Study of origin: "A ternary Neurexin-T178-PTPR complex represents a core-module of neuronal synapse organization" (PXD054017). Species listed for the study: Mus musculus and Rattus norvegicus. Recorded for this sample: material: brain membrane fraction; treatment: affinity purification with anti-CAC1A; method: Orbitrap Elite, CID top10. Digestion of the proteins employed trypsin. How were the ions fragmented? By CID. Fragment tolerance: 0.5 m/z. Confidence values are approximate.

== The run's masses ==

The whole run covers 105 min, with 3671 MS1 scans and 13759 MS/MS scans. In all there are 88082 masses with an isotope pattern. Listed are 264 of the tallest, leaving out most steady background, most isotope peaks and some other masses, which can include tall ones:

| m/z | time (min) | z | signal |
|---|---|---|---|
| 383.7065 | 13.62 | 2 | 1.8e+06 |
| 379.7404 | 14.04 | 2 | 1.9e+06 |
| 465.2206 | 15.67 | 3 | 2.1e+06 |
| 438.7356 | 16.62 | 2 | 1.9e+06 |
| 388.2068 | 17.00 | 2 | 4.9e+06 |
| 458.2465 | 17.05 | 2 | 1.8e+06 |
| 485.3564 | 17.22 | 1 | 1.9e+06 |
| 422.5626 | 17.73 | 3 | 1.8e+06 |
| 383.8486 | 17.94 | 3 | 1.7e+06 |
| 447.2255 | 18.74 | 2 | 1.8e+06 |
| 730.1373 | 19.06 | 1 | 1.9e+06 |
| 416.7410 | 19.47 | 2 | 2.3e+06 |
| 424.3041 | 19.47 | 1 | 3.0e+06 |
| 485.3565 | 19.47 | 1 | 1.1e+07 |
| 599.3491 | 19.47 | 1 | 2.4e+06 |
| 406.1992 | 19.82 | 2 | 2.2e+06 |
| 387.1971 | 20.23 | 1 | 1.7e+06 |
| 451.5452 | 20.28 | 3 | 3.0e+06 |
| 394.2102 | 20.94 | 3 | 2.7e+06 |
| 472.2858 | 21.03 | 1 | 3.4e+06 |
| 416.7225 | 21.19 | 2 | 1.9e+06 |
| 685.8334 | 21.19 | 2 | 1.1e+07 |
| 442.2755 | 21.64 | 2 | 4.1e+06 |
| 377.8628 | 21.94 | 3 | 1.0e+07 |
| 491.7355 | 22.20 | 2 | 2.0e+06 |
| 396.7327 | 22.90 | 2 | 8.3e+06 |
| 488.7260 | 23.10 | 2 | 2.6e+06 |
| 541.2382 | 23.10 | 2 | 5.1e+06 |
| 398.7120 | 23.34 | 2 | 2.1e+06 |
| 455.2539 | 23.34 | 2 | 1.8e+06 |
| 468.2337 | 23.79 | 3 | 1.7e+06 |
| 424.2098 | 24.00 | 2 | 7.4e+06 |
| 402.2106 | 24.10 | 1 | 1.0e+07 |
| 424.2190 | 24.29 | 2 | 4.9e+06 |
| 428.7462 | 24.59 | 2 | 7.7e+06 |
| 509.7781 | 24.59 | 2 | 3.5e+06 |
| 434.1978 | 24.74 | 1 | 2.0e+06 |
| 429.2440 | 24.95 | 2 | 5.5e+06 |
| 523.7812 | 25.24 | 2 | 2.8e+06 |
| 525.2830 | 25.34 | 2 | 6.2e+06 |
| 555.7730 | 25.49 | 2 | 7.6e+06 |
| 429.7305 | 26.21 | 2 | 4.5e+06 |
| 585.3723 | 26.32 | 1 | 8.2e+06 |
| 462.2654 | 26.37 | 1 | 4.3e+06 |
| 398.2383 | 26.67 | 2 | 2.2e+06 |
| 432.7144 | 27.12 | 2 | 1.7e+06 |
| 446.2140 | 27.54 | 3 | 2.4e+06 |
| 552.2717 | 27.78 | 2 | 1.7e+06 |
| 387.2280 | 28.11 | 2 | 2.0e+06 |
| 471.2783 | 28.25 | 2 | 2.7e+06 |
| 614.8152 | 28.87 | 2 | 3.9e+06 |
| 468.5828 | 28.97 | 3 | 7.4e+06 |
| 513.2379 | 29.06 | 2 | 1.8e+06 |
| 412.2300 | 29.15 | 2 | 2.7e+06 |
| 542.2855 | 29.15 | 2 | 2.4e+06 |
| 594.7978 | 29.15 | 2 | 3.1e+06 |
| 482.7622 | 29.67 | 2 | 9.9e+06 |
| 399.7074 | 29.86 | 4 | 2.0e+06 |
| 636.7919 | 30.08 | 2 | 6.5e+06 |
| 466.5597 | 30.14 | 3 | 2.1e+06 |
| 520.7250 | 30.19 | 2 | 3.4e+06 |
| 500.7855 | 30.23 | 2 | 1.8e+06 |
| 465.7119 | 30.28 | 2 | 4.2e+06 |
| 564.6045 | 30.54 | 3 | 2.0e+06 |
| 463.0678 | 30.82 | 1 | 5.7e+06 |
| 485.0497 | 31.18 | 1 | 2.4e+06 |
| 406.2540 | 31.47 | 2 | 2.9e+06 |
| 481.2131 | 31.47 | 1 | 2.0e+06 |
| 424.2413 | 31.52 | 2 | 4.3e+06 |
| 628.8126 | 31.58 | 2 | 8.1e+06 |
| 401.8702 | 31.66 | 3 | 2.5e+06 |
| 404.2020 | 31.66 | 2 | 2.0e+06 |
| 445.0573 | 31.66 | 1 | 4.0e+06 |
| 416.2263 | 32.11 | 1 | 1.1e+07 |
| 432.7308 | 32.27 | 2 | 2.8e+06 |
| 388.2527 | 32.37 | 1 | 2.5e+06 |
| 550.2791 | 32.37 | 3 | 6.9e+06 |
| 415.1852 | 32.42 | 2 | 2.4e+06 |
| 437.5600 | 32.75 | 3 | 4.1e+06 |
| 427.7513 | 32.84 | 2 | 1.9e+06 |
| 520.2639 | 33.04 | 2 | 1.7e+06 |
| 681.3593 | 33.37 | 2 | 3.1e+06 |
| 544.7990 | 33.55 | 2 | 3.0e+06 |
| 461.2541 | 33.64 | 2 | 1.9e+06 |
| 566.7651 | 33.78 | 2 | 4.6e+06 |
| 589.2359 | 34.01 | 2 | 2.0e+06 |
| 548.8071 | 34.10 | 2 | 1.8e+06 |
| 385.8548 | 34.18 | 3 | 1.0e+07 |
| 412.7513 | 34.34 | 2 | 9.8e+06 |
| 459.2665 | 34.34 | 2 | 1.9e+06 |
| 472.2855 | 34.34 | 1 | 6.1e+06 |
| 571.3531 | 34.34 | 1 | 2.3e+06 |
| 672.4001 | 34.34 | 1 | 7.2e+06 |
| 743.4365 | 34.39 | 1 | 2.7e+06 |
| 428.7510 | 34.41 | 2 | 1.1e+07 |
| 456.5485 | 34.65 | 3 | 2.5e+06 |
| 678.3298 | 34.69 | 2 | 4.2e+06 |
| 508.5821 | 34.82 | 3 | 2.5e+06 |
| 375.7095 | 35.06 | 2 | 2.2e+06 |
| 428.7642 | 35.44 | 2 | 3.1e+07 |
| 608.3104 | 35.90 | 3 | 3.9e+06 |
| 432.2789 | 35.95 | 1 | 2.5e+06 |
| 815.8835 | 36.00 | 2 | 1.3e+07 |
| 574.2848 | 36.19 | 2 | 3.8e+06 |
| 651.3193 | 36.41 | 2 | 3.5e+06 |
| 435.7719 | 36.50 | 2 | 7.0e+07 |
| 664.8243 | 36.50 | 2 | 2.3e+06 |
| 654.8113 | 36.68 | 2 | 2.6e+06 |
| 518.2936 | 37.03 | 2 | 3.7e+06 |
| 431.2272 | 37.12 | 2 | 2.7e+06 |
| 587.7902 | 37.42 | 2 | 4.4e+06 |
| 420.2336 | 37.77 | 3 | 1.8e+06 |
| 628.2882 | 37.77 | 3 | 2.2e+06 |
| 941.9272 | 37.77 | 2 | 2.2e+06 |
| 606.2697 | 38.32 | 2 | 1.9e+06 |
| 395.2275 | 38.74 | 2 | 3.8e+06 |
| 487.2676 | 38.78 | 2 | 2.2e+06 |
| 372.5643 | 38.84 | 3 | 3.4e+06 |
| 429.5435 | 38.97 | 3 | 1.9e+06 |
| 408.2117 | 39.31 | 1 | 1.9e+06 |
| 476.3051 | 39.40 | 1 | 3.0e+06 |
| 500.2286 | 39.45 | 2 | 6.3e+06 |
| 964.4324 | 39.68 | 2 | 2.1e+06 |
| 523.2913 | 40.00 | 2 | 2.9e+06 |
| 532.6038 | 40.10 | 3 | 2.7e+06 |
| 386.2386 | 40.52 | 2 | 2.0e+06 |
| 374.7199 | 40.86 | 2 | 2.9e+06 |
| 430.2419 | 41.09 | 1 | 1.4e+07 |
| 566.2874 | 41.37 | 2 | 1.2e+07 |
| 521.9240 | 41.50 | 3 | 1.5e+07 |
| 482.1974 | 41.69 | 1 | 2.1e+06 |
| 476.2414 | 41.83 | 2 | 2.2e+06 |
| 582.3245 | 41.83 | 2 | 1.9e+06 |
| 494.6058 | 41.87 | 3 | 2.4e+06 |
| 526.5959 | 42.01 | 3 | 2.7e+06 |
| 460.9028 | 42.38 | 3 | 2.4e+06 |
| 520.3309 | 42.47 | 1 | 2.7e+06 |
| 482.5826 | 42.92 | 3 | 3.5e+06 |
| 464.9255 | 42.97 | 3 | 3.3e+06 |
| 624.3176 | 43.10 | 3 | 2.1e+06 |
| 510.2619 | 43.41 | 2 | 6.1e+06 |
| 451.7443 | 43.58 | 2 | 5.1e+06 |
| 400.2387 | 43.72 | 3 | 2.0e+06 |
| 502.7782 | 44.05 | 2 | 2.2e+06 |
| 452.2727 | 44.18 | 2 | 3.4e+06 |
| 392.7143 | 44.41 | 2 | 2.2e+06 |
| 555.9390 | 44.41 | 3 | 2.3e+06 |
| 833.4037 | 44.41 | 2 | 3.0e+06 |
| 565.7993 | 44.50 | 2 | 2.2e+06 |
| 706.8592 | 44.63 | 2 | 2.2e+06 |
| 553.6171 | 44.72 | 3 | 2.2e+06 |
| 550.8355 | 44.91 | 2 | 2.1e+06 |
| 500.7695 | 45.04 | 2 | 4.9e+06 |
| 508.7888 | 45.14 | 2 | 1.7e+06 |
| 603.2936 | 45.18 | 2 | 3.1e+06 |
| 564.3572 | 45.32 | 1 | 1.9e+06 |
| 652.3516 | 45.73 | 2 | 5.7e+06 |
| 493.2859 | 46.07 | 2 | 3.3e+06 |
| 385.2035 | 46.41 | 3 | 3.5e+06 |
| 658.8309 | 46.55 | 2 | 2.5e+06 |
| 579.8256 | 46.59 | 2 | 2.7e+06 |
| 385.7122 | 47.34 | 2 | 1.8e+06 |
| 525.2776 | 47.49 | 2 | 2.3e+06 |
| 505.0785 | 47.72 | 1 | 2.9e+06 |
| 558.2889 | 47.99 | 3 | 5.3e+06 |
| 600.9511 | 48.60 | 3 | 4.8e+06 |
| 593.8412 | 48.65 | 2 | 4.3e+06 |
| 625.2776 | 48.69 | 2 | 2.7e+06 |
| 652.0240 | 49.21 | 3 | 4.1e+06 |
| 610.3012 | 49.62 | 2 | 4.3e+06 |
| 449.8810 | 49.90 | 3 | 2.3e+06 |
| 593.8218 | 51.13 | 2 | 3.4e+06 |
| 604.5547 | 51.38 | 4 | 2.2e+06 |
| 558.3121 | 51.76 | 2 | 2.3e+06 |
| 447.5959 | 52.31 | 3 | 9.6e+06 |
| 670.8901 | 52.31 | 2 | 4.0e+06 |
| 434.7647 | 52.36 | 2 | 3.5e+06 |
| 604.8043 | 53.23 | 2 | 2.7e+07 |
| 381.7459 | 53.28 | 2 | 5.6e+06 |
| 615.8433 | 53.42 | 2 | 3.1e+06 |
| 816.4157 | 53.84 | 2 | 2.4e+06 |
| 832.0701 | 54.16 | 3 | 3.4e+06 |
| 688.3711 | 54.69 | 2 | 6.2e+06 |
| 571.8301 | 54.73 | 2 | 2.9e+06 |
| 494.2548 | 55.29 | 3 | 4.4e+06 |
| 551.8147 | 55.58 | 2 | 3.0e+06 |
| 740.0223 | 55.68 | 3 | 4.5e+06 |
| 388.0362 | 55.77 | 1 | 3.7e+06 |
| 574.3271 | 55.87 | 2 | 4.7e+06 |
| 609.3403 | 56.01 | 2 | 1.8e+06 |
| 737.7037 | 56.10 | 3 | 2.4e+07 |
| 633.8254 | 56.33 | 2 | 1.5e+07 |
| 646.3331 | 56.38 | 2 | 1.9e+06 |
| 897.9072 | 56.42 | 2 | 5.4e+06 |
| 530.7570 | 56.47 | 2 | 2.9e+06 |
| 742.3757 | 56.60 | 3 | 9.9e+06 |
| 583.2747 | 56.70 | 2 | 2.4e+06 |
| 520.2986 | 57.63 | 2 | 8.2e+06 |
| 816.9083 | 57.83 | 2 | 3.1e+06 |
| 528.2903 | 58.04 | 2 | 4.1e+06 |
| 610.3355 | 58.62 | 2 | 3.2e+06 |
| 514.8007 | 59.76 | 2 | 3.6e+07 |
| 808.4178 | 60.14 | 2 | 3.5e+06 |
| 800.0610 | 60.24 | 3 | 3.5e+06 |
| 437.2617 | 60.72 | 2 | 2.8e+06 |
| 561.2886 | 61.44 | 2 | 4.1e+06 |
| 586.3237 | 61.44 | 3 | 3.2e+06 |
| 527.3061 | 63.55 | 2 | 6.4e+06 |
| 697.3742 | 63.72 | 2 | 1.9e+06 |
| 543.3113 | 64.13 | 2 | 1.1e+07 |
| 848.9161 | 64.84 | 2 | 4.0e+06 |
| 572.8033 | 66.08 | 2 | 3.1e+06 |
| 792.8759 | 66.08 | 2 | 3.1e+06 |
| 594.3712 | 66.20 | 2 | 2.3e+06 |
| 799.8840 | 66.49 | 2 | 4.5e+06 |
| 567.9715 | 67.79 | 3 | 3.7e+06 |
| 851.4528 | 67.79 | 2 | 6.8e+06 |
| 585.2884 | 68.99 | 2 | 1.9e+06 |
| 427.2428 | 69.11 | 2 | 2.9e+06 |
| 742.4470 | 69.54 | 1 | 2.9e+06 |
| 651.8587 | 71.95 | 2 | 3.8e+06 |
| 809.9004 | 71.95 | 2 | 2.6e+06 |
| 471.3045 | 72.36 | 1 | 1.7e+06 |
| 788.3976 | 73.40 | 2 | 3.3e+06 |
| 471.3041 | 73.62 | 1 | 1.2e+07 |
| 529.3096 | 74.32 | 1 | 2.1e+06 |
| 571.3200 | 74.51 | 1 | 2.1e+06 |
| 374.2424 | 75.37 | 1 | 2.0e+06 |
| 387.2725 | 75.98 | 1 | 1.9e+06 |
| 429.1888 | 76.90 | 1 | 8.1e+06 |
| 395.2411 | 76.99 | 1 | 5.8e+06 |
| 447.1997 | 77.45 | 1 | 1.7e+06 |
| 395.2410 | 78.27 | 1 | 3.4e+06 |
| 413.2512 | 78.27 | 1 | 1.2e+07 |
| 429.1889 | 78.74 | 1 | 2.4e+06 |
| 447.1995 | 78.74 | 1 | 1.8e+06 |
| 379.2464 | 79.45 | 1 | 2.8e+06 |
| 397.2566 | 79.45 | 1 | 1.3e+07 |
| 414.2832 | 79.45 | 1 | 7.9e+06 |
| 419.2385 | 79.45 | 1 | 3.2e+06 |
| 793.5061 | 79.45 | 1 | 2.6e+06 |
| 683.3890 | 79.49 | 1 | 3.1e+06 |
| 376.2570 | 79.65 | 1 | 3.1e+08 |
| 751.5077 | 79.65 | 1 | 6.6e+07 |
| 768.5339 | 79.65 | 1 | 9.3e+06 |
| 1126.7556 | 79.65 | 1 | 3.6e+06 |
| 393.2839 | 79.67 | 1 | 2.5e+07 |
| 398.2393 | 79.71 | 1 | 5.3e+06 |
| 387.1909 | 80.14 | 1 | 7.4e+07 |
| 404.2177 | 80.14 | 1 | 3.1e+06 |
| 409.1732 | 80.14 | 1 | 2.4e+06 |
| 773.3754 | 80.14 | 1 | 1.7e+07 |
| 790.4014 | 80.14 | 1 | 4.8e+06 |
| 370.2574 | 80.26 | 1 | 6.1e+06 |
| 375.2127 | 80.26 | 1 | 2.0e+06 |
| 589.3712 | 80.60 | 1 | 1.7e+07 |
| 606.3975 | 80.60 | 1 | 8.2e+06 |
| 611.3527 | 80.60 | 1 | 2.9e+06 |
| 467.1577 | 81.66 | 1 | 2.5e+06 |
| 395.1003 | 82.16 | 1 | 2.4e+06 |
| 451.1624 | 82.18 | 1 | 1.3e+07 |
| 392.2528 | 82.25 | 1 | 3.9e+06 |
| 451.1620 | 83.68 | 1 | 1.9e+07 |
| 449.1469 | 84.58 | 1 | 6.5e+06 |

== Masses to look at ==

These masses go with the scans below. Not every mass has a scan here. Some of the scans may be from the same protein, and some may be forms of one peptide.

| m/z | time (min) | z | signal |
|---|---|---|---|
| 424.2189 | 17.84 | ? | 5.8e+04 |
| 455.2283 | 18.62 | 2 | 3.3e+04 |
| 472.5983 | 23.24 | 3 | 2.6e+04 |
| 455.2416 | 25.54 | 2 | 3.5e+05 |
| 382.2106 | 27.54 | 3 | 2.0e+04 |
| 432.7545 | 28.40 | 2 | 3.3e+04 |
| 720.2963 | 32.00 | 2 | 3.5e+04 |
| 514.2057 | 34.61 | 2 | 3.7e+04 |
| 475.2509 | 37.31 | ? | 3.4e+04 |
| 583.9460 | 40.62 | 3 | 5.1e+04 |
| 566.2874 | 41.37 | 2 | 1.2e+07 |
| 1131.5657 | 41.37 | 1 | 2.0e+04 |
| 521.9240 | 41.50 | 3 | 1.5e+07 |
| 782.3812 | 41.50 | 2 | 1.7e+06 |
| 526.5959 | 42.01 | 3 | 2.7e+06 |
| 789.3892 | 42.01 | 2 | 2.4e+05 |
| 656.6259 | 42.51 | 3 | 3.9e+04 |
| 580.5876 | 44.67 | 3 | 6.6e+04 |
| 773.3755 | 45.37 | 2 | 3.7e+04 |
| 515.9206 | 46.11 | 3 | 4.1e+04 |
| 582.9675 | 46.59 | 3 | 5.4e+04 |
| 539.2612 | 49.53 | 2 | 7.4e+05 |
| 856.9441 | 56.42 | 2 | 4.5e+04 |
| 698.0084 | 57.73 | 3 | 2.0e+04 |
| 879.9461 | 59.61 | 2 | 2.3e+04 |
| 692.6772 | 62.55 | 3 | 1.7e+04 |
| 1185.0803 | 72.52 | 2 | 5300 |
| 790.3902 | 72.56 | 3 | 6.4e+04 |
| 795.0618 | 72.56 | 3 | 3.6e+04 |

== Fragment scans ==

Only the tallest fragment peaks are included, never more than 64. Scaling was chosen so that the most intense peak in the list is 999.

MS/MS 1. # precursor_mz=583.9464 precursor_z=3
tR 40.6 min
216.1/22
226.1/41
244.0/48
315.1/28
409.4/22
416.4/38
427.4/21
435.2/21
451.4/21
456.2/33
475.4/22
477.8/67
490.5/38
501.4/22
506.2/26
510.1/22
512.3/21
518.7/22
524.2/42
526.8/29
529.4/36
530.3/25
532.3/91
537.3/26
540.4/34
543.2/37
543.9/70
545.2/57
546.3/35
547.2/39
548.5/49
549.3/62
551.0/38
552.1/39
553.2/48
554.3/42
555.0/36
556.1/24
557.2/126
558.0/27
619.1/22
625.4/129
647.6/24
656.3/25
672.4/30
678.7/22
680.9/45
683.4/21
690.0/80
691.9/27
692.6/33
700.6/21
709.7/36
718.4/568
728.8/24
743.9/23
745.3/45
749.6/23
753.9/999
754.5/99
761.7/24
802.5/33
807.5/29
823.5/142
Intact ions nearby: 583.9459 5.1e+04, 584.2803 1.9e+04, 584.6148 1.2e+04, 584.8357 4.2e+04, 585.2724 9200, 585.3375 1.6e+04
Best hit: NEAGEWNRDVYIRQ
ID confidence: 99%
Could also be: n/a
From: Voltage-dependent L-type calcium channel subunit beta-2 (Cacnb2, Q8CC27, Mus musculus)
Ions assigned: y12^2 = 753.9; y11^2 = 718.4; y9^2 = 625.4; y8^2 = 532.3; b2 = 244.0; y3 = 416.4; b3 = 315.1

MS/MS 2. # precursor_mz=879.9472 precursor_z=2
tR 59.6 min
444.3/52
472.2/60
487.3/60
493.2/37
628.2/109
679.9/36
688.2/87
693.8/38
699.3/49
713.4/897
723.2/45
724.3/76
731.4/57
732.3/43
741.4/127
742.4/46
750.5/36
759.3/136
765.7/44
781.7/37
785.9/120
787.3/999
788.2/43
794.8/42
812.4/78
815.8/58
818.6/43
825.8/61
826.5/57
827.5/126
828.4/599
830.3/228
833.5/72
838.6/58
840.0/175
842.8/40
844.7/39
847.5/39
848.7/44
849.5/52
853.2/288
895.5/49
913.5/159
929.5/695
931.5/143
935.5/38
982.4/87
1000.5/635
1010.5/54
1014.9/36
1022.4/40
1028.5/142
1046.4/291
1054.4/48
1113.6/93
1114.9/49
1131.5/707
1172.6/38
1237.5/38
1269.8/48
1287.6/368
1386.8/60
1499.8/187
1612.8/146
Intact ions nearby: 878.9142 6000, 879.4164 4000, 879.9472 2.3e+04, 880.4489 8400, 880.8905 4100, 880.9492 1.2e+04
Best hit: GLSDVK(fo)MATDPENIIK
ID confidence: 90%
Could also be: n/a
From: Synaptophysin (Syp, Q62277, Mus musculus)
Ions assigned: y6 = 713.4; y10 = 1131.5; y8 = 929.5; y9 = 1000.5; y7 = 828.4; y11 = 1287.6; b10 = 1046.4; b8 = 830.3; b14 = 1499.8; b9-H2O = 913.5; b15 = 1612.8; b9 = 931.5; b10-H2O = 1028.5; b7 = 759.3; b7-H2O = 741.4; y14-H2O^2 = 785.9; b6 = 628.2; y9-H2O = 982.4; b8-H2O = 812.4; y4 = 487.3; b5 = 472.2; y12 = 1386.8; a7 = 731.4; a5 = 444.3; y14^2 = 794.8

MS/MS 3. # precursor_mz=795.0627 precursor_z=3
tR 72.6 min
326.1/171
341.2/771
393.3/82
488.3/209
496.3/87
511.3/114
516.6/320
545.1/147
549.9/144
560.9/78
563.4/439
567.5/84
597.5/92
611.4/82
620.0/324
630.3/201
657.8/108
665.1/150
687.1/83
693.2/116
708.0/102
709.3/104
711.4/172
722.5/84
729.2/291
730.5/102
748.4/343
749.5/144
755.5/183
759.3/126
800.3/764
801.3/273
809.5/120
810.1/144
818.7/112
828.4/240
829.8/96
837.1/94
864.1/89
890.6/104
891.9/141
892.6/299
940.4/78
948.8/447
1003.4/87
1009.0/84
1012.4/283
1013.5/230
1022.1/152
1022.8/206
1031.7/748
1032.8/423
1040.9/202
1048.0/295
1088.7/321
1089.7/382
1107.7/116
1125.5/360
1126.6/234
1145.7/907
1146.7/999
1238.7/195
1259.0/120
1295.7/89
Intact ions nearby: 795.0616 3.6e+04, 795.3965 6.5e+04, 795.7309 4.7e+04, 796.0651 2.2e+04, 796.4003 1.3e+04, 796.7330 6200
Best hit: EC(cam)PPC(pam)AAPDLLGGPSVFIFPPK
ID confidence: 70%
Could also be: n/a
From: MAb 44B1 heavy chain (HC, A0A0E4B366, Mus musculus), if the peptide is right
Ions assigned: y11 = 1145.7; y3 = 341.2; b7 = 800.3; y9 = 1031.7; b18^2 = 948.8; b10^2 = 563.4; y9 13C = 1032.8; b10 = 1125.5; y6 = 748.4; b11^2 = 620.0; y10 = 1088.7; b6 = 729.2; b9 = 1012.4; b7 13C = 801.3; b10 13C = 1126.6; b9 13C = 1013.5; y4 = 488.3; a5 or y12^2 = 630.3; b19^2 = 1022.1; y6 13C = 749.5; b17^2 = 891.9; b16-H2O^2 = 809.5; b16^2 = 818.7; b12 = 1295.7; b18-NH3^2 = 940.4

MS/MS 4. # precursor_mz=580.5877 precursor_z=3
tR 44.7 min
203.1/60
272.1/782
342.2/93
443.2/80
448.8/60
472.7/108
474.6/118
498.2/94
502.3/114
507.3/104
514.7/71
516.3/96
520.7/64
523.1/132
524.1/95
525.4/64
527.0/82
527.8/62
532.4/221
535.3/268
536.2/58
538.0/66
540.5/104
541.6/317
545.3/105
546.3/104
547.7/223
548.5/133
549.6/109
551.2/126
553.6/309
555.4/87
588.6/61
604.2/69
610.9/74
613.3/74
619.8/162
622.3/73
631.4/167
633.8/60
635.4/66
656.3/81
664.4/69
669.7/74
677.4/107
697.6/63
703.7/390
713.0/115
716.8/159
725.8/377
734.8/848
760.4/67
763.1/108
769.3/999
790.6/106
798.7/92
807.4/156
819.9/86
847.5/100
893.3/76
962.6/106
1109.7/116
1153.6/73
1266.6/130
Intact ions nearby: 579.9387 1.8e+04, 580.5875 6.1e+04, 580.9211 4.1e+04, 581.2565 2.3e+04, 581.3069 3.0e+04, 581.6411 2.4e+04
Best hit: TTLDRMEDFEDDPR
ID confidence: 99%
Could also be: n/a
From: WD repeat-containing protein 13 (Wdr13, Q91V09, Mus musculus)
Ions assigned: y12^2 = 769.3; b12^2 = 734.8; y2 = 272.1; b12-H2O^2 = 725.8; y5 = 631.4; b10^2 = 619.8; b9 = 1109.7; y11^2 = 713.0; y4 = 502.3; b8-H2O^2 = 472.7; b11^2 = 677.4; b8 = 962.6; b7 = 847.5; b9^2 = 555.4; y13^2 = 819.9; y7 = 893.3; b10-H2O^2 = 610.9; y5-H2O = 613.3; y9 = 1153.6; b2 = 203.1

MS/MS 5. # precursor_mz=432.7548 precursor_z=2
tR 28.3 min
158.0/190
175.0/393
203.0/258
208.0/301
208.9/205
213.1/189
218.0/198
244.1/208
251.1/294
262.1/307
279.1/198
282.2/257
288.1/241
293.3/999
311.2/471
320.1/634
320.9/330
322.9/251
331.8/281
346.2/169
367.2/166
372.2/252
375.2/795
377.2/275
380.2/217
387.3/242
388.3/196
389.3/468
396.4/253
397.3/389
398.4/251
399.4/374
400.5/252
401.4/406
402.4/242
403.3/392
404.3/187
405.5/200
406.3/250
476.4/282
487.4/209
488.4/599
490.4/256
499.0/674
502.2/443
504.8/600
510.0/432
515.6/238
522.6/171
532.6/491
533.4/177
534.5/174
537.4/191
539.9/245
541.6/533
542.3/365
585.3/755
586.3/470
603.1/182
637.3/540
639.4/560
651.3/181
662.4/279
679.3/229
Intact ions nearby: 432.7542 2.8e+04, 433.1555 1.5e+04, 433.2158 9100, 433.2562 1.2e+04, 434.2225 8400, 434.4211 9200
Best hit: QPHTILR
ID confidence: 45%
Could also be: RGYVKNK (15%)
The fragments do not clearly separate these candidates.
From: Synaptogyrin-1 (Syngr1, O55100, Mus musculus), if the peptide is right
Ions assigned (top candidate): y5^2 = 320.1; y5 = 639.4; y4 = 502.2; y3 = 401.4; y1 = 175.0; b2-H2O = 208.0; y2 = 288.1; y1-NH3 = 158.0; b3-NH3 = 346.2

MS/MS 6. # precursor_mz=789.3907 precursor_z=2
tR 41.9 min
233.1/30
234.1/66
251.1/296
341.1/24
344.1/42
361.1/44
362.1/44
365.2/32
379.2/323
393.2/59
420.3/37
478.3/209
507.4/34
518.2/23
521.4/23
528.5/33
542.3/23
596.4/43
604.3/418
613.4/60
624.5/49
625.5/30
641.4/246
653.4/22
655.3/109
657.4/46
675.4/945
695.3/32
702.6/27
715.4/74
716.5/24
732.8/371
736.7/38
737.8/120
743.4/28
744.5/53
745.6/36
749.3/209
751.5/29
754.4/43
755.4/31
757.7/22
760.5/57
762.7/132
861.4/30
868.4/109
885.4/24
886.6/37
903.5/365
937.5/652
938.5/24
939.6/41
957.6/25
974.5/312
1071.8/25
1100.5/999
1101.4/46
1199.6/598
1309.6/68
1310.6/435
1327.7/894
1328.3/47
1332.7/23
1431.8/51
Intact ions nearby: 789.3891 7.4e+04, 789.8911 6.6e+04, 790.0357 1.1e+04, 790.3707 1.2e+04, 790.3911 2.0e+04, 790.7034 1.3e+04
Best hit: LHQVYFDAPSC(pam)VK
ID confidence: 90%
Could also be: n/a
From: Synaptophysin (Syp, Q62277, Mus musculus)
Ions assigned: y9 = 1100.5; y6 = 675.4; y11 = 1327.7; y8 = 937.5; y10 = 1199.6; y11-NH3 = 1310.6; y5 = 604.3; y12^2 = 732.8; b7 = 903.5; b3 = 379.2; b8 = 974.5; b2 = 251.1; b5 = 641.4; b4 = 478.3; y11-H2O^2 = 655.3; y11-H2O = 1309.6; a5 = 613.4; a6 = 760.5; b12 = 1431.8; y9 13C = 1101.4; y6-H2O = 657.4; b3-H2O = 361.1; b7-NH3 = 886.6; y3 = 420.3; y4 = 507.4; b2-H2O = 233.1; b8-NH3 = 957.6; y8 13C = 938.5; b7-H2O = 885.4; b11 = 1332.7

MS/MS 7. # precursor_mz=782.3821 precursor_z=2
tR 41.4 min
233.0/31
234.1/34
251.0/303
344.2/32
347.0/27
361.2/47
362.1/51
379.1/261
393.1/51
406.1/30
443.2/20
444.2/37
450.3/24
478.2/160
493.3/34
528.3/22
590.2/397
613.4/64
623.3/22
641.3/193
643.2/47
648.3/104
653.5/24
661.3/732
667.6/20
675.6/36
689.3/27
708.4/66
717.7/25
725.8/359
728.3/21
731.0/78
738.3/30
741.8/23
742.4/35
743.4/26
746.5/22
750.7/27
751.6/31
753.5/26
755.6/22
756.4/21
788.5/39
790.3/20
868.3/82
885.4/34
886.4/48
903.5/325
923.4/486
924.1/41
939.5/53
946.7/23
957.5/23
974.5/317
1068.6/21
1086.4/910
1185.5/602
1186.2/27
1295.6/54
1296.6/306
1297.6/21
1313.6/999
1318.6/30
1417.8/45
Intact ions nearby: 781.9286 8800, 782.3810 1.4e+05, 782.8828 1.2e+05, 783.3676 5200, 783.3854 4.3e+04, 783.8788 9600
Compared with scan 6, the neutral mass is about 14.02 Da lighter. Shared peaks include scan 6's b2, b3, b4, b5, b7 and b8. Moved by the same mass: that scan's b11 to 1318.6, y3 to 406.1, y4 to 493.3, y5 to 590.2, y6 to 661.3.
Best hit: LHQVYFDAPSC(cam)VK
ID confidence: 99%
Could also be: n/a
From: Synaptophysin (Syp, Q62277, Mus musculus)
Ions assigned: y11 = 1313.6; y9 = 1086.4; y6 = 661.3; y10 = 1185.5; y8 = 923.4; y5 = 590.2; y12^2 = 725.8; b7 = 903.5; b8 = 974.5; y11-NH3 = 1296.6; b2 = 251.0; b3 = 379.1; b5 = 641.3; b4 = 478.2; y11-H2O^2 = 648.3; a5 = 613.4; y11-H2O = 1295.6; b3-NH3 = 362.1; b7-NH3 = 886.4; y6-H2O = 643.2; b3-H2O = 361.2; b6 = 788.5; b7-H2O = 885.4; y4 = 493.3; b2-H2O = 233.0; y3 = 406.1; b11 = 1318.6; a4 = 450.3; b8-NH3 = 957.5; b5-H2O = 623.3; y11-NH3 13C = 1297.6

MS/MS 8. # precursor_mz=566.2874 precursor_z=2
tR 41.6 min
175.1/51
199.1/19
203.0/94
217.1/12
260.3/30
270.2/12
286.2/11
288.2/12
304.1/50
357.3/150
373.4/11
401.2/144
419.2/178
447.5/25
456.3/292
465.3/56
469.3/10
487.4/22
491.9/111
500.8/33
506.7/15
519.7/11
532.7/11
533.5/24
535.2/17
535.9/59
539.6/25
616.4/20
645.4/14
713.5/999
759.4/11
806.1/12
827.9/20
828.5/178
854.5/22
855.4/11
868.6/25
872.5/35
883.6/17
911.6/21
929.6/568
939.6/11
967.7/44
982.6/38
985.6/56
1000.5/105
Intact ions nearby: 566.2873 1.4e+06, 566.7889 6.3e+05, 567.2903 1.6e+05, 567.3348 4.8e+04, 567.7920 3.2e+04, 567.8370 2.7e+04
Compared with scan 2, this peptide measures about 627.32 Da lighter. Shared peaks include scan 2's y4, y6, y7, y8 and y9. Moved by the same mass: scan 2's b8 to 203.0 (b2 here), b9 to 304.1 (b3 here), b10 to 419.2 (b4 here), b14 to 872.5 (b8 here), b15 to 985.6 (b9 here).
Best hit: MATDPENIIK
ID confidence: 99%
Could also be: n/a
From: Synaptophysin (Syp, Q62277, Mus musculus)
Ions assigned: y6 = 713.5; y8 = 929.6; y8-H2O^2 = 456.3; b4 = 419.2; y7 = 828.5; y6^2 = 357.3; b4-H2O = 401.2; y9-H2O^2 = 491.9; y9 = 1000.5; b2 = 203.0; y8^2 = 465.3; b9 = 985.6; a2 = 175.1; b3 = 304.1; b9-H2O = 967.7; y9-H2O = 982.6; b8 = 872.5; y9^2 = 500.8; y2 = 260.3; b8-H2O = 854.5; y4 = 487.4; y8-H2O = 911.6; y5 = 616.4; b3-H2O = 286.2

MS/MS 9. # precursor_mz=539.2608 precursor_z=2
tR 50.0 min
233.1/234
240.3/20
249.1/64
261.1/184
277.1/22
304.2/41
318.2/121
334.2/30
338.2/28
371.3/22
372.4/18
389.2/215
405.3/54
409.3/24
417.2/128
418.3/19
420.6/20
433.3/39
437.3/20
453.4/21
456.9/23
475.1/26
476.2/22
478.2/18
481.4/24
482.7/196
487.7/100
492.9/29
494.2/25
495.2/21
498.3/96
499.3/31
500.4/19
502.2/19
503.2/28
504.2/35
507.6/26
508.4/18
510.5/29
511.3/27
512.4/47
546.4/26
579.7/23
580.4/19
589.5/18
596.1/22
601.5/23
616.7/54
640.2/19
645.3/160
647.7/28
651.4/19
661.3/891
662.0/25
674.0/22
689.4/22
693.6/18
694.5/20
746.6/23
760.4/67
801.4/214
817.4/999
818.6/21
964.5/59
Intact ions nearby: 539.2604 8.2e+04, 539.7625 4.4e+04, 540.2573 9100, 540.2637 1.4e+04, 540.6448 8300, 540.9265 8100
Best hit: LFGVYC(cam)YR
ID confidence: 99%
Could also be: n/a
From: Hyaluronan and proteoglycan link protein 4 (Hapln4, Q80WM4, Mus musculus)
Ions assigned: y6 = 817.4; y4 = 661.3; a2 = 233.1; a4 = 389.2; y7^2 = 482.7; b2 = 261.1; b4 = 417.2; b3 = 318.2; y3 = 498.3; y5 = 760.4; y7 = 964.5; y3 13C = 499.3; y2 = 338.2; y6^2 = 409.3; b4 13C = 418.3

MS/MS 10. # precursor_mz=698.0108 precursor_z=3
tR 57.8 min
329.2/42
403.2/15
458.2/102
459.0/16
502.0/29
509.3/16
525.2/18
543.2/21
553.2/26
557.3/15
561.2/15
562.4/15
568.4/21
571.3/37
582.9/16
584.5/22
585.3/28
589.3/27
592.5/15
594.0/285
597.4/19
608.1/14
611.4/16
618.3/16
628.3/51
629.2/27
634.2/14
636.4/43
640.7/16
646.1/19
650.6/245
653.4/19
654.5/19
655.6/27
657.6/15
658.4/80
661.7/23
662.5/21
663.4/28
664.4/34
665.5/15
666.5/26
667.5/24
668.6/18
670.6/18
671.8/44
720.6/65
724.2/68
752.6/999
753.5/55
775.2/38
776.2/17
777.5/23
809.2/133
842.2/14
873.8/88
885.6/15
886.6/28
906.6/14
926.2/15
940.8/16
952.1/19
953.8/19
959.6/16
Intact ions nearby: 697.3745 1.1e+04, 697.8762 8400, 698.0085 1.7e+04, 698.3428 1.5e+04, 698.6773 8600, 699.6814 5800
Best hit: EGC(cam)EIGFIPSPVKLENM(ox)R
ID confidence: 98%
Could also be: n/a
From: Voltage-dependent L-type calcium channel subunit beta-2 (Cacnb2, Q8CC27, Mus musculus)
Ions assigned: y13^2 = 752.6; y10^2 = 594.0; y11^2 = 650.6; y14^2 = 809.2; b4-H2O = 458.2; y15^2 = 873.8; b6-H2O = 628.3; b3-H2O = 329.2; b5-H2O = 571.3; b5 = 589.3; b6-H2O 13C = 629.2; b4-H2O 13C = 459.0

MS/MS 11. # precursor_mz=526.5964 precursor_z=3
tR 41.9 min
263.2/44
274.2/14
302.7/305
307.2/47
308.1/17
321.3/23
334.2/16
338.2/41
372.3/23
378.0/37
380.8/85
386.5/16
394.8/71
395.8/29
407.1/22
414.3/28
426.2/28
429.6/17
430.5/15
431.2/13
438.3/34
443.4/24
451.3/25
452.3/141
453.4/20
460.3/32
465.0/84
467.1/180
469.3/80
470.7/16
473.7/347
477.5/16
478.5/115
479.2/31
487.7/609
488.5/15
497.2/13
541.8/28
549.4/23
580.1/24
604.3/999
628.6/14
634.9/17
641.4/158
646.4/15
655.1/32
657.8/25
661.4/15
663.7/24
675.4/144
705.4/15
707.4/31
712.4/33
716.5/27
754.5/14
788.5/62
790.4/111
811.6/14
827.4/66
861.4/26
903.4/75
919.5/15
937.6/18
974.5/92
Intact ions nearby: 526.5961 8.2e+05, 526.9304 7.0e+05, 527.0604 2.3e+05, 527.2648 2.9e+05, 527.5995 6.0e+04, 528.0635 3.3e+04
The same neutral mass as scan 6, in a different charge state and at about the same time. Recurring here: scan 6's b5, b7, b8, y5 and y6.
Best hit: LHQVYFDAPSC(pam)VK
ID confidence: 70%
Could also be: n/a
From: Synaptophysin (Syp, Q62277, Mus musculus), if the peptide is right
Ions assigned: y5 = 604.3; b8^2 = 487.7; y5^2 = 302.7; b5 = 641.4; y6 = 675.4; b7^2 = 452.3; y7 = 790.4; b8 = 974.5; y8^2 = 469.3; b7 = 903.4; b6^2 = 394.8; b6 = 788.5; y6^2 = 338.2; y9-H2O^2 = 541.8; b12^2 = 716.5; b10^2 = 580.1; b5^2 = 321.3

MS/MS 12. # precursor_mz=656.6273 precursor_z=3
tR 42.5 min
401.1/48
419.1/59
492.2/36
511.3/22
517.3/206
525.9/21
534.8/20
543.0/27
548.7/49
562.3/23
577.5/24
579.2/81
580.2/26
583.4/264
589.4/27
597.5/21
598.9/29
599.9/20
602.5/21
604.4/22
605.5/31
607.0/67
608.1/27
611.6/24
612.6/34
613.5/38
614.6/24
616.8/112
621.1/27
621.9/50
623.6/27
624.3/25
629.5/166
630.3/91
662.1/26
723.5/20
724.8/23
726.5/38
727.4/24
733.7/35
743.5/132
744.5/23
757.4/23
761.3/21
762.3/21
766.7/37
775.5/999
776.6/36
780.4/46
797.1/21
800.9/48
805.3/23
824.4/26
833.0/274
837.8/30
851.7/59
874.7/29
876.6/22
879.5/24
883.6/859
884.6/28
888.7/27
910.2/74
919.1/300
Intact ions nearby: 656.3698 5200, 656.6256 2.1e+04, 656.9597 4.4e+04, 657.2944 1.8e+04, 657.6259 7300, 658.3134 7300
Relative to scan 8, this peptide measures about 836.30 Da heavier. The peaks in common include scan 8's b4. Shifted by that mass, divided by the ion's charge: scan 8's y6^2 to 775.5 (y12^2 here), y8^2 to 883.6 (y14^2 here), y9^2 to 919.1 (y15^2 here).
Best hit: MATDPENIIKEM(ox)PM(ox)C(cam)R
ID confidence: 99%
Could also be: n/a
From: Synaptophysin (Syp, Q62277, Mus musculus)
Ions assigned: y12^2 = 775.5; y14^2 = 883.6; y15^2 = 919.1; y13^2 = 833.0; y14-H2O^3 = 583.4; y12^3 = 517.3; y4 = 579.2; b4 = 419.1; y4 13C = 580.2

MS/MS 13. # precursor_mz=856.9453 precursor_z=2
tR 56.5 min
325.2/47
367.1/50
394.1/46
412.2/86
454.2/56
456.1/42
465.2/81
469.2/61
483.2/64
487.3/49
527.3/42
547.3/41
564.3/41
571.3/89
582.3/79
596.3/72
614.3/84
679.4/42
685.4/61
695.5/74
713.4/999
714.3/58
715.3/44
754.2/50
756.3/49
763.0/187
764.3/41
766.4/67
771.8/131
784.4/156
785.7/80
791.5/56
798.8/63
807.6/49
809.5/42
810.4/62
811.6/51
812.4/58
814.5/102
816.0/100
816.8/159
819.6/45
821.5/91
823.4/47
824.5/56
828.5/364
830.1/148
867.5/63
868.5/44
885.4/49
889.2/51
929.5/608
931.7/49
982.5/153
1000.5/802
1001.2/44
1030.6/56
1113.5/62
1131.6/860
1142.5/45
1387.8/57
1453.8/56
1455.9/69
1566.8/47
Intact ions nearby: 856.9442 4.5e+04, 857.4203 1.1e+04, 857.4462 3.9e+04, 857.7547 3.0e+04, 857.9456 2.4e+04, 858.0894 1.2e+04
Best hit: GLSD(-h2o)VKMATDPENIIK
ID confidence: 40%
Could also be: GLS(-h2o)DVKMATDPENIIK (15%)
The doubt is over which residue is modified.
From: Synaptophysin (Syp, Q62277, Mus musculus), if the peptide is right
Ions assigned (top candidate): y6 or b7 = 713.4; y10 = 1131.6; y9 = 1000.5; y8 = 929.5; y7 = 828.5; y14-H2O^2 = 763.0; b8 = 784.4; y9-H2O or b10-H2O = 982.5; y14^2 = 771.8; y8^2 = 465.2; b6 = 582.3; y13 = 1455.9; b8-H2O = 766.4; b9-H2O = 867.5; y10-H2O = 1113.5; y7-H2O = 810.4; y4-H2O = 469.2; a7 = 685.4; b5 = 454.2; b14 = 1453.8; y4 = 487.3; b9 = 885.4; b15 = 1566.8; b6-H2O = 564.3

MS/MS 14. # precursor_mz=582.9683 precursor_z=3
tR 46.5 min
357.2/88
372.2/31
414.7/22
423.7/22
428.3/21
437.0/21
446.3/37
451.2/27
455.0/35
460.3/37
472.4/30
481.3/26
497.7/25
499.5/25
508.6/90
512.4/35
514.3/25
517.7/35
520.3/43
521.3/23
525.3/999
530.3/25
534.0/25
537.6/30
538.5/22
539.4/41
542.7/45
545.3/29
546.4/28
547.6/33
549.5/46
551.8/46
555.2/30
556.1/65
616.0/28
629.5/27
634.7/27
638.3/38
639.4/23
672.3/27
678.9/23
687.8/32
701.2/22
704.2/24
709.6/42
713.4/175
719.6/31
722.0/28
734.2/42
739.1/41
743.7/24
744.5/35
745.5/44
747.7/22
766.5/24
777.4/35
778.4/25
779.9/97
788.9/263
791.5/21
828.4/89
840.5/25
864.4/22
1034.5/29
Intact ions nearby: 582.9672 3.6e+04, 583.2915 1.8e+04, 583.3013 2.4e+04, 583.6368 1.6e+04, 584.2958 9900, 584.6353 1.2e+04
Compared with scan 2, this peptide measures about 12.00 Da lighter. Recurring here: that scan's b5, y6 and y7. Shifted by that mass, divided by the ion's charge: scan 2's b10 to 1034.5, y14^2 to 788.9.
Best hit: GLSDVKM(ox)ATDPENIIK
ID confidence: 99%
Could also be: n/a
From: Synaptophysin (Syp, Q62277, Mus musculus)
Ions assigned: y14^2 = 788.9; y6 = 713.4; y14-H2O^2 = 779.9; b10-H2O^2 = 508.6; y7 = 828.4; y6^2 = 357.2; b5 = 472.4; b10 = 1034.5

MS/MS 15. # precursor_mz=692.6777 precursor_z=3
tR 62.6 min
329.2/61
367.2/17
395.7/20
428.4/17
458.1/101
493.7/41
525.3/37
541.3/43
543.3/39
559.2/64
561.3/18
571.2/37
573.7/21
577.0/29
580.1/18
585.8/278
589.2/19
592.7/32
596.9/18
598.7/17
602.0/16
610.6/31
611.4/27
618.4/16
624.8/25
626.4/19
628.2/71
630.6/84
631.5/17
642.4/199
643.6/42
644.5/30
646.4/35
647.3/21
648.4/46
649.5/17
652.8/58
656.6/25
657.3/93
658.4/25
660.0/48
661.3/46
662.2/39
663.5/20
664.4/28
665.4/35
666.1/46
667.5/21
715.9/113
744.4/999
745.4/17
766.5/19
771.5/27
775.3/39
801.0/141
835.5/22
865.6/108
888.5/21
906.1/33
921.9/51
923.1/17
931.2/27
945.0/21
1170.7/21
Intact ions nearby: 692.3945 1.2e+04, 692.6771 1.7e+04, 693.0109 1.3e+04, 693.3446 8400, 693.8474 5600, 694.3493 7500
Relative to scan 10, the neutral mass is about 16.00 Da lighter. Shifted by that mass, divided by the ion's charge: scan 10's y10^2 to 585.8, y11^2 to 642.4, y13^2 to 744.4, y14^2 to 801.0, y15^2 to 865.6.
Best hit: EGC(cam)EIGFIPSPVKLENMR
ID confidence: 99%
Could also be: n/a
From: Voltage-dependent L-type calcium channel subunit beta-2 (Cacnb2, Q8CC27, Mus musculus)
Ions assigned: y13^2 = 744.4; y10^2 = 585.8; y11^2 = 642.4; y14^2 = 801.0; y12^2 = 715.9; y15^2 = 865.6; b4-H2O = 458.1; y16^3 = 630.6; b6-H2O = 628.2; b3-H2O = 329.2; b7-H2O = 775.3; b5-H2O = 571.2; b6 = 646.4; y10 = 1170.7; b8-H2O = 888.5

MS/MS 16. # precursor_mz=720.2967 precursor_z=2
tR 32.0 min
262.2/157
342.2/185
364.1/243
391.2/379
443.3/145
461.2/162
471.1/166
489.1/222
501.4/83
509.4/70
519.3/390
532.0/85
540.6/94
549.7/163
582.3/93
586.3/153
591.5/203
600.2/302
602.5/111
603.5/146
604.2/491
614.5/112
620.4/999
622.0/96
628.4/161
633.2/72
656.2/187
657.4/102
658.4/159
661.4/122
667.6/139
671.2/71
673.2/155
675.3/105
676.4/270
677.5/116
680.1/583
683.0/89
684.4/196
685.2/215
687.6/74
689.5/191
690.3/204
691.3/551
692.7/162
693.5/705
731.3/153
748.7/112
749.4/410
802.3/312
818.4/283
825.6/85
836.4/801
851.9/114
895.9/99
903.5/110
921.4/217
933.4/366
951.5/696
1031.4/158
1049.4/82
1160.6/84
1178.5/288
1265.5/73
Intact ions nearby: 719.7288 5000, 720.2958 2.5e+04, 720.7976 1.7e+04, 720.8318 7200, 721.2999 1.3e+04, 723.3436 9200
Best hit: (pyro)-QETFDSETQESR
ID confidence: 99%
Could also be: n/a
From: Voltage-dependent L-type calcium channel subunit beta-2 (Cacnb2, Q8CC27, Mus musculus)
Ions assigned: y5 = 620.4; y7 = 836.4; y8 = 951.5; b6 = 691.3; b5 = 604.2; y6 = 749.4; y4 = 519.3; y3 = 391.2; b7-H2O = 802.3; y10^2 = 600.2; b10 = 1178.5; y7-H2O = 818.4; b4 = 489.1; b8 = 921.4; b3 = 342.2; a4 = 461.2; b9-H2O = 1031.4; y2 = 262.2; b6-H2O = 673.2; y6-H2O = 731.3; b5-H2O = 586.3; b8-H2O = 903.5; b9 = 1049.4; b11 = 1265.5

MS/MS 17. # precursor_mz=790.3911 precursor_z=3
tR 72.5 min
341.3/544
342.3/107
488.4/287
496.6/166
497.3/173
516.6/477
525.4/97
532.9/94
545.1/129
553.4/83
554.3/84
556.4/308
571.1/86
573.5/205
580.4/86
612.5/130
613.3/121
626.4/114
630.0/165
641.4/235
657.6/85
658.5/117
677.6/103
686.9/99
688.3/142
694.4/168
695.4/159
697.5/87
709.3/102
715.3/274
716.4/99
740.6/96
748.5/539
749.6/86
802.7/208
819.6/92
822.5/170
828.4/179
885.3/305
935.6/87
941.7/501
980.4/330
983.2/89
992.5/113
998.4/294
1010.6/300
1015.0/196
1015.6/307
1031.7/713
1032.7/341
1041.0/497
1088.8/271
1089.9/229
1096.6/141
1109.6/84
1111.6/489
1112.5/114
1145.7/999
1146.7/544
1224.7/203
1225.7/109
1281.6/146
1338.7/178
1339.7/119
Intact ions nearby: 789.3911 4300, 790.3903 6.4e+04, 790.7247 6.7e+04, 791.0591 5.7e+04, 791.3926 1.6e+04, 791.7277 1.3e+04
Best hit: EC(cam)PPC(cam)AAPDLLGGPSVFIFPPK
ID confidence: 99%
Could also be: n/a
From: MAb 44B1 heavy chain (HC, A0A0E4B366, Mus musculus)
Ions assigned: y11 = 1145.7; y9 = 1031.7; y11 13C = 1146.7; y3 = 341.3; y6 = 748.5; b18^2 = 941.7; y20^2 = 1041.0; b10 = 1111.6; y9^2 = 516.6; y9 13C = 1032.7; b9-H2O = 980.4; b10^2 = 556.4; b17^2 = 885.3; b9 = 998.4; y4 = 488.4; b6 = 715.3; y10 = 1088.8; b12^2 = 641.4; y10 13C = 1089.9; b16-H2O^2 = 802.7; y11^2 = 573.5; b11 = 1224.7; b19^2 = 1015.0; b13 = 1338.7; y12^2 = 630.0; b12 = 1281.6; y10^2 = 545.1; b13 13C = 1339.7; b10 13C = 1112.5; b5-H2O = 626.4; b11 13C = 1225.7; b6 13C = 716.4; y19-H2O^2 = 983.2; y6 13C = 749.6

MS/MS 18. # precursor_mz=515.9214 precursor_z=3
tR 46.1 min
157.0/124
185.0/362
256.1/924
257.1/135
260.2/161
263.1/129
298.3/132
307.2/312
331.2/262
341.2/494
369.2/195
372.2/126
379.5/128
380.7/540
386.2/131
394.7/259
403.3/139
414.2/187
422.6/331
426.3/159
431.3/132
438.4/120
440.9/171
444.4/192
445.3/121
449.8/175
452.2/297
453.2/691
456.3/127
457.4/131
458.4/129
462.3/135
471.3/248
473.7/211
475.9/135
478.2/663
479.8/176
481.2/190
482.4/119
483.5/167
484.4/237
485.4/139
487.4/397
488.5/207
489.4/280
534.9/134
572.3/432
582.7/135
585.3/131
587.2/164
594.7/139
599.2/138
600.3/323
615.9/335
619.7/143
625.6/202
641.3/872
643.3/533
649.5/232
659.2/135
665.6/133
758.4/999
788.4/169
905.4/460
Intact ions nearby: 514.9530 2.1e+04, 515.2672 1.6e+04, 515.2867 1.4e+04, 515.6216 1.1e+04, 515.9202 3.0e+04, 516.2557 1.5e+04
Compared with scan 7, this peptide measures about 18.01 Da lighter. Shared peaks include scan 7's b4, b5 and b6. Shifted by that mass: that scan's y5 to 572.3, y6 to 643.3, y8 to 905.4.
Best hit: LHQVYFDAPS(-h2o)C(cam)VK
ID confidence: 85%
Could also be: n/a
From: Synaptophysin (Syp, Q62277, Mus musculus)
Ions assigned: y7 = 758.4; b5 = 641.3; y8^2 = 453.2; b4 = 478.2; y6 = 643.3; y8 = 905.4; y5 = 572.3; b7^2 = 452.2; b6^2 = 394.7; b6 = 788.4; y9^2 = 534.9

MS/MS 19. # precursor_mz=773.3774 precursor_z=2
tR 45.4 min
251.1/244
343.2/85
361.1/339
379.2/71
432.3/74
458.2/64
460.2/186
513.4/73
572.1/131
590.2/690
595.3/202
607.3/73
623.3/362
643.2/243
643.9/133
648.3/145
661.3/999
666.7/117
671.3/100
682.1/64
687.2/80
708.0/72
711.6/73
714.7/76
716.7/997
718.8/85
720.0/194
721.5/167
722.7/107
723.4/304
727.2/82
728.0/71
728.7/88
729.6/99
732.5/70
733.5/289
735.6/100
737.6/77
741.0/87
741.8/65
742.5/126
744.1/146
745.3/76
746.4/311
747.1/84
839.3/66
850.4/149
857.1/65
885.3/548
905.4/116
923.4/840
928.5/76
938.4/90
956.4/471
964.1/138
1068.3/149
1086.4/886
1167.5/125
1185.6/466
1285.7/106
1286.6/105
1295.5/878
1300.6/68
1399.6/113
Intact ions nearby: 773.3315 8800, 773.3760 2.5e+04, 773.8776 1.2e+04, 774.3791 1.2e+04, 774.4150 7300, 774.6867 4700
Best hit: no peptide assigned

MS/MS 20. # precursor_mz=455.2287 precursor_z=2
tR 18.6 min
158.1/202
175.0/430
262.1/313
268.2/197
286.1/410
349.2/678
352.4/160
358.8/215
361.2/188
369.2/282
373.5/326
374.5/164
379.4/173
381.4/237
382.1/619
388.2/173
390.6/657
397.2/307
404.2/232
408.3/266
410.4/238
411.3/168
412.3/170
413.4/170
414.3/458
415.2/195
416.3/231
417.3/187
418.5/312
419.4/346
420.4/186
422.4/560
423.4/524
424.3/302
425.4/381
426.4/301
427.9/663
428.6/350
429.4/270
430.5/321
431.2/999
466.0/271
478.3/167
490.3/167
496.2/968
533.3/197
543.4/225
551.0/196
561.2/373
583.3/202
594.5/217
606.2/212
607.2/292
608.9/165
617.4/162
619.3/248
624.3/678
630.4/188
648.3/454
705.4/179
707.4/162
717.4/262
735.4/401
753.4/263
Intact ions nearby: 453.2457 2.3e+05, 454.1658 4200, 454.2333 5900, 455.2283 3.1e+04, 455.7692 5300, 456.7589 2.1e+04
Best hit: REQHPDK
ID confidence: 99%
Could also be: n/a
From: RIKEN cDNA 9430015G10 gene (9430015G10Rik, A2ASP7, Mus musculus)
Ions assigned: y4 = 496.2; y5 = 624.3; b5 = 648.3; b2 = 286.1; y2 = 262.1; y5-NH3 = 607.2; y6 = 753.4; b4-H2O = 533.3; b2-H2O = 268.2; b5-H2O = 630.4

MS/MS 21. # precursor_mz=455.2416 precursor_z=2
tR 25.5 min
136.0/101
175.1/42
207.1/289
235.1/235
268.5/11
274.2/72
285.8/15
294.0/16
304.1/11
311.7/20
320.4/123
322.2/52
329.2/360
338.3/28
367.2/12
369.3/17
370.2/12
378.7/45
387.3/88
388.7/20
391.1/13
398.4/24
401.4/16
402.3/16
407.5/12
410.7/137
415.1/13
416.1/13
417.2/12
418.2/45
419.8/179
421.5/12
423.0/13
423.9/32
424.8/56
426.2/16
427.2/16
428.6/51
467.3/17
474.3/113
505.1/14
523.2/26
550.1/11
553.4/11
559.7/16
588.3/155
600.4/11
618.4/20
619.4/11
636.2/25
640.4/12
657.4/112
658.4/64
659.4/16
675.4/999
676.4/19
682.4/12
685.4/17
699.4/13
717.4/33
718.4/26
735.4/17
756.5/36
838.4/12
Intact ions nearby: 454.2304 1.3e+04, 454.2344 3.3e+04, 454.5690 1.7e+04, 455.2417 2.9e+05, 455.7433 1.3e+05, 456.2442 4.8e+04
Best hit: AYSNSIVR
ID confidence: 99%
Could also be: n/a
From: WD repeat-containing protein 13 (Wdr13, Q91V09, Mus musculus)
Ions assigned: y6 = 675.4; y6-H2O^2 = 329.2; a2 = 207.1; b2 = 235.1; y7^2 = 419.8; y5 = 588.3; y7-H2O^2 = 410.7; y4 = 474.3; y6-H2O = 657.4; immonium Y = 136.0; y3 = 387.3; y2 = 274.2; b3 = 322.2; b4-H2O = 418.2; y1 = 175.1; b7-H2O = 717.4; y6^2 = 338.3; b5 = 523.2; b6 = 636.2; y6 13C = 676.4

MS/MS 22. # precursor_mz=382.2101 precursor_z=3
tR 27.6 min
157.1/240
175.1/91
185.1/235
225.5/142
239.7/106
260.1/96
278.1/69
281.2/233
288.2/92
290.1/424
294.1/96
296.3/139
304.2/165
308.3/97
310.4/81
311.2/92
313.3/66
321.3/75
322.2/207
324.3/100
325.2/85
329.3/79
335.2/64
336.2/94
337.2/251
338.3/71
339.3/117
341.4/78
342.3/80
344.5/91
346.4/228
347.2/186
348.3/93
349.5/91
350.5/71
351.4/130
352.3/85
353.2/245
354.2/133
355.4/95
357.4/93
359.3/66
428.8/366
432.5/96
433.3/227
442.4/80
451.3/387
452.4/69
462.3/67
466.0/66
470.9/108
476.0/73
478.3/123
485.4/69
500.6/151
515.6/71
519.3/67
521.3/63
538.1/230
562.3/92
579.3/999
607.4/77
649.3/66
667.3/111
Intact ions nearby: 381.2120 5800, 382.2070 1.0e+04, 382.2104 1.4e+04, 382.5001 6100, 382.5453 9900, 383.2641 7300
Best hit: RHALEYSLR
ID confidence: 45%
Could also be: n/a
From: Limbic system-associated membrane protein (Lsamp, Q8BLK3, Mus musculus), if the peptide is right
Ions assigned: a3 = 337.2; y1-H2O = 157.1; y4 = 538.1; b5^2 = 304.2; b4 = 478.3; y5 = 667.3; b4^2 = 239.7; b2 = 294.1; y2 = 288.2; y1 = 175.1; b5 = 607.4; y5-H2O = 649.3

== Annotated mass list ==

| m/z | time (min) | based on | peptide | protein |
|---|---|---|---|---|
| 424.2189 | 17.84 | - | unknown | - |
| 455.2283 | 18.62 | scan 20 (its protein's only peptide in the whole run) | REQHPDK | RIKEN cDNA 9430015G10 gene (A2ASP7) (rests on one peptide) |
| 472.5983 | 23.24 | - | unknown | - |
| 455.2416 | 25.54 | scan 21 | AYSNSIVR | Wdr13 |
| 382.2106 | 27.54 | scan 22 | RHALEYSLR (only a guess) | Lsamp, if the peptide is right |
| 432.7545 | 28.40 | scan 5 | QPHTILR (only a guess) | Syngr1, if the peptide is right |
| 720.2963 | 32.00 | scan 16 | (pyro)-QETFDSETQESR | Cacnb2 |
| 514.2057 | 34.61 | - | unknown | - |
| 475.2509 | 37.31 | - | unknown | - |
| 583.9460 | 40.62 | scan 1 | NEAGEWNRDVYIRQ | Cacnb2 |
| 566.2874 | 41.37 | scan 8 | MATDPENIIK | Syp |
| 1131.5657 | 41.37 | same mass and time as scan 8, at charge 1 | MATDPENIIK | Syp |
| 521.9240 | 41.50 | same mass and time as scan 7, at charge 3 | LHQVYFDAPSC(cam)VK | Syp |
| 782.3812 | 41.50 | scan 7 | LHQVYFDAPSC(cam)VK | Syp |
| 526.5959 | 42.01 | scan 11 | LHQVYFDAPSC(pam)VK (uncertain) | Syp, if the peptide is right |
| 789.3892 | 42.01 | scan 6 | LHQVYFDAPSC(pam)VK | Syp |
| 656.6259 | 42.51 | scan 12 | MATDPENIIKEM(ox)PM(ox)C(cam)R | Syp |
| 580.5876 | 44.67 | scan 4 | TTLDRMEDFEDDPR | Wdr13 |
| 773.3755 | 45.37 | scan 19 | unknown | - |
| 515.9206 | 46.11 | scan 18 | LHQVYFDAPS(-h2o)C(cam)VK | Syp |
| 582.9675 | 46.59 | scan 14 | GLSDVKM(ox)ATDPENIIK | Syp |
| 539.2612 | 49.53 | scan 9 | LFGVYC(cam)YR | Hapln4 |
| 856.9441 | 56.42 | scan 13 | GLSD(-h2o)VKMATDPENIIK (only a guess) | Syp, if the peptide is right |
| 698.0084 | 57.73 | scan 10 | EGC(cam)EIGFIPSPVKLENM(ox)R | Cacnb2 |
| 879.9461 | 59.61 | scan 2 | GLSDVK(fo)MATDPENIIK | Syp |
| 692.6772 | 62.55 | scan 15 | EGC(cam)EIGFIPSPVKLENMR | Cacnb2 |
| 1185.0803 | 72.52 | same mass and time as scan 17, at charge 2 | EC(cam)PPC(cam)AAPDLLGGPSVFIFPPK | MAb 44B1 heavy chain (A0A0E4B366) |
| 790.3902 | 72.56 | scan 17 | EC(cam)PPC(cam)AAPDLLGGPSVFIFPPK | MAb 44B1 heavy chain (A0A0E4B366) |
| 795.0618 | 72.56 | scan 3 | EC(cam)PPC(pam)AAPDLLGGPSVFIFPPK (uncertain) | MAb 44B1 heavy chain (A0A0E4B366), if the peptide is right |

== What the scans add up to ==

- Scans 1, 10, 15 and 16: 3 peptides of Voltage-dependent L-type calcium channel subunit beta-2 (Cacnb2, Q8CC27, Mus musculus). These scans cover residues 162-179, 547-558 and 642-655 of its 655 residues.
- Scans 2, 6, 7, 8, 12, 14 and 18: 4 peptides of Synaptophysin (Syp, Q62277, Mus musculus). These scans cover residues 77-89 and 164-185 of its 314 residues. Scans 11 and 13 may belong here too.
- Scans 4 and 21: 2 peptides of WD repeat-containing protein 13 (Wdr13, Q91V09, Mus musculus). These scans cover residues 77-84 and 88-101 of its 485 residues.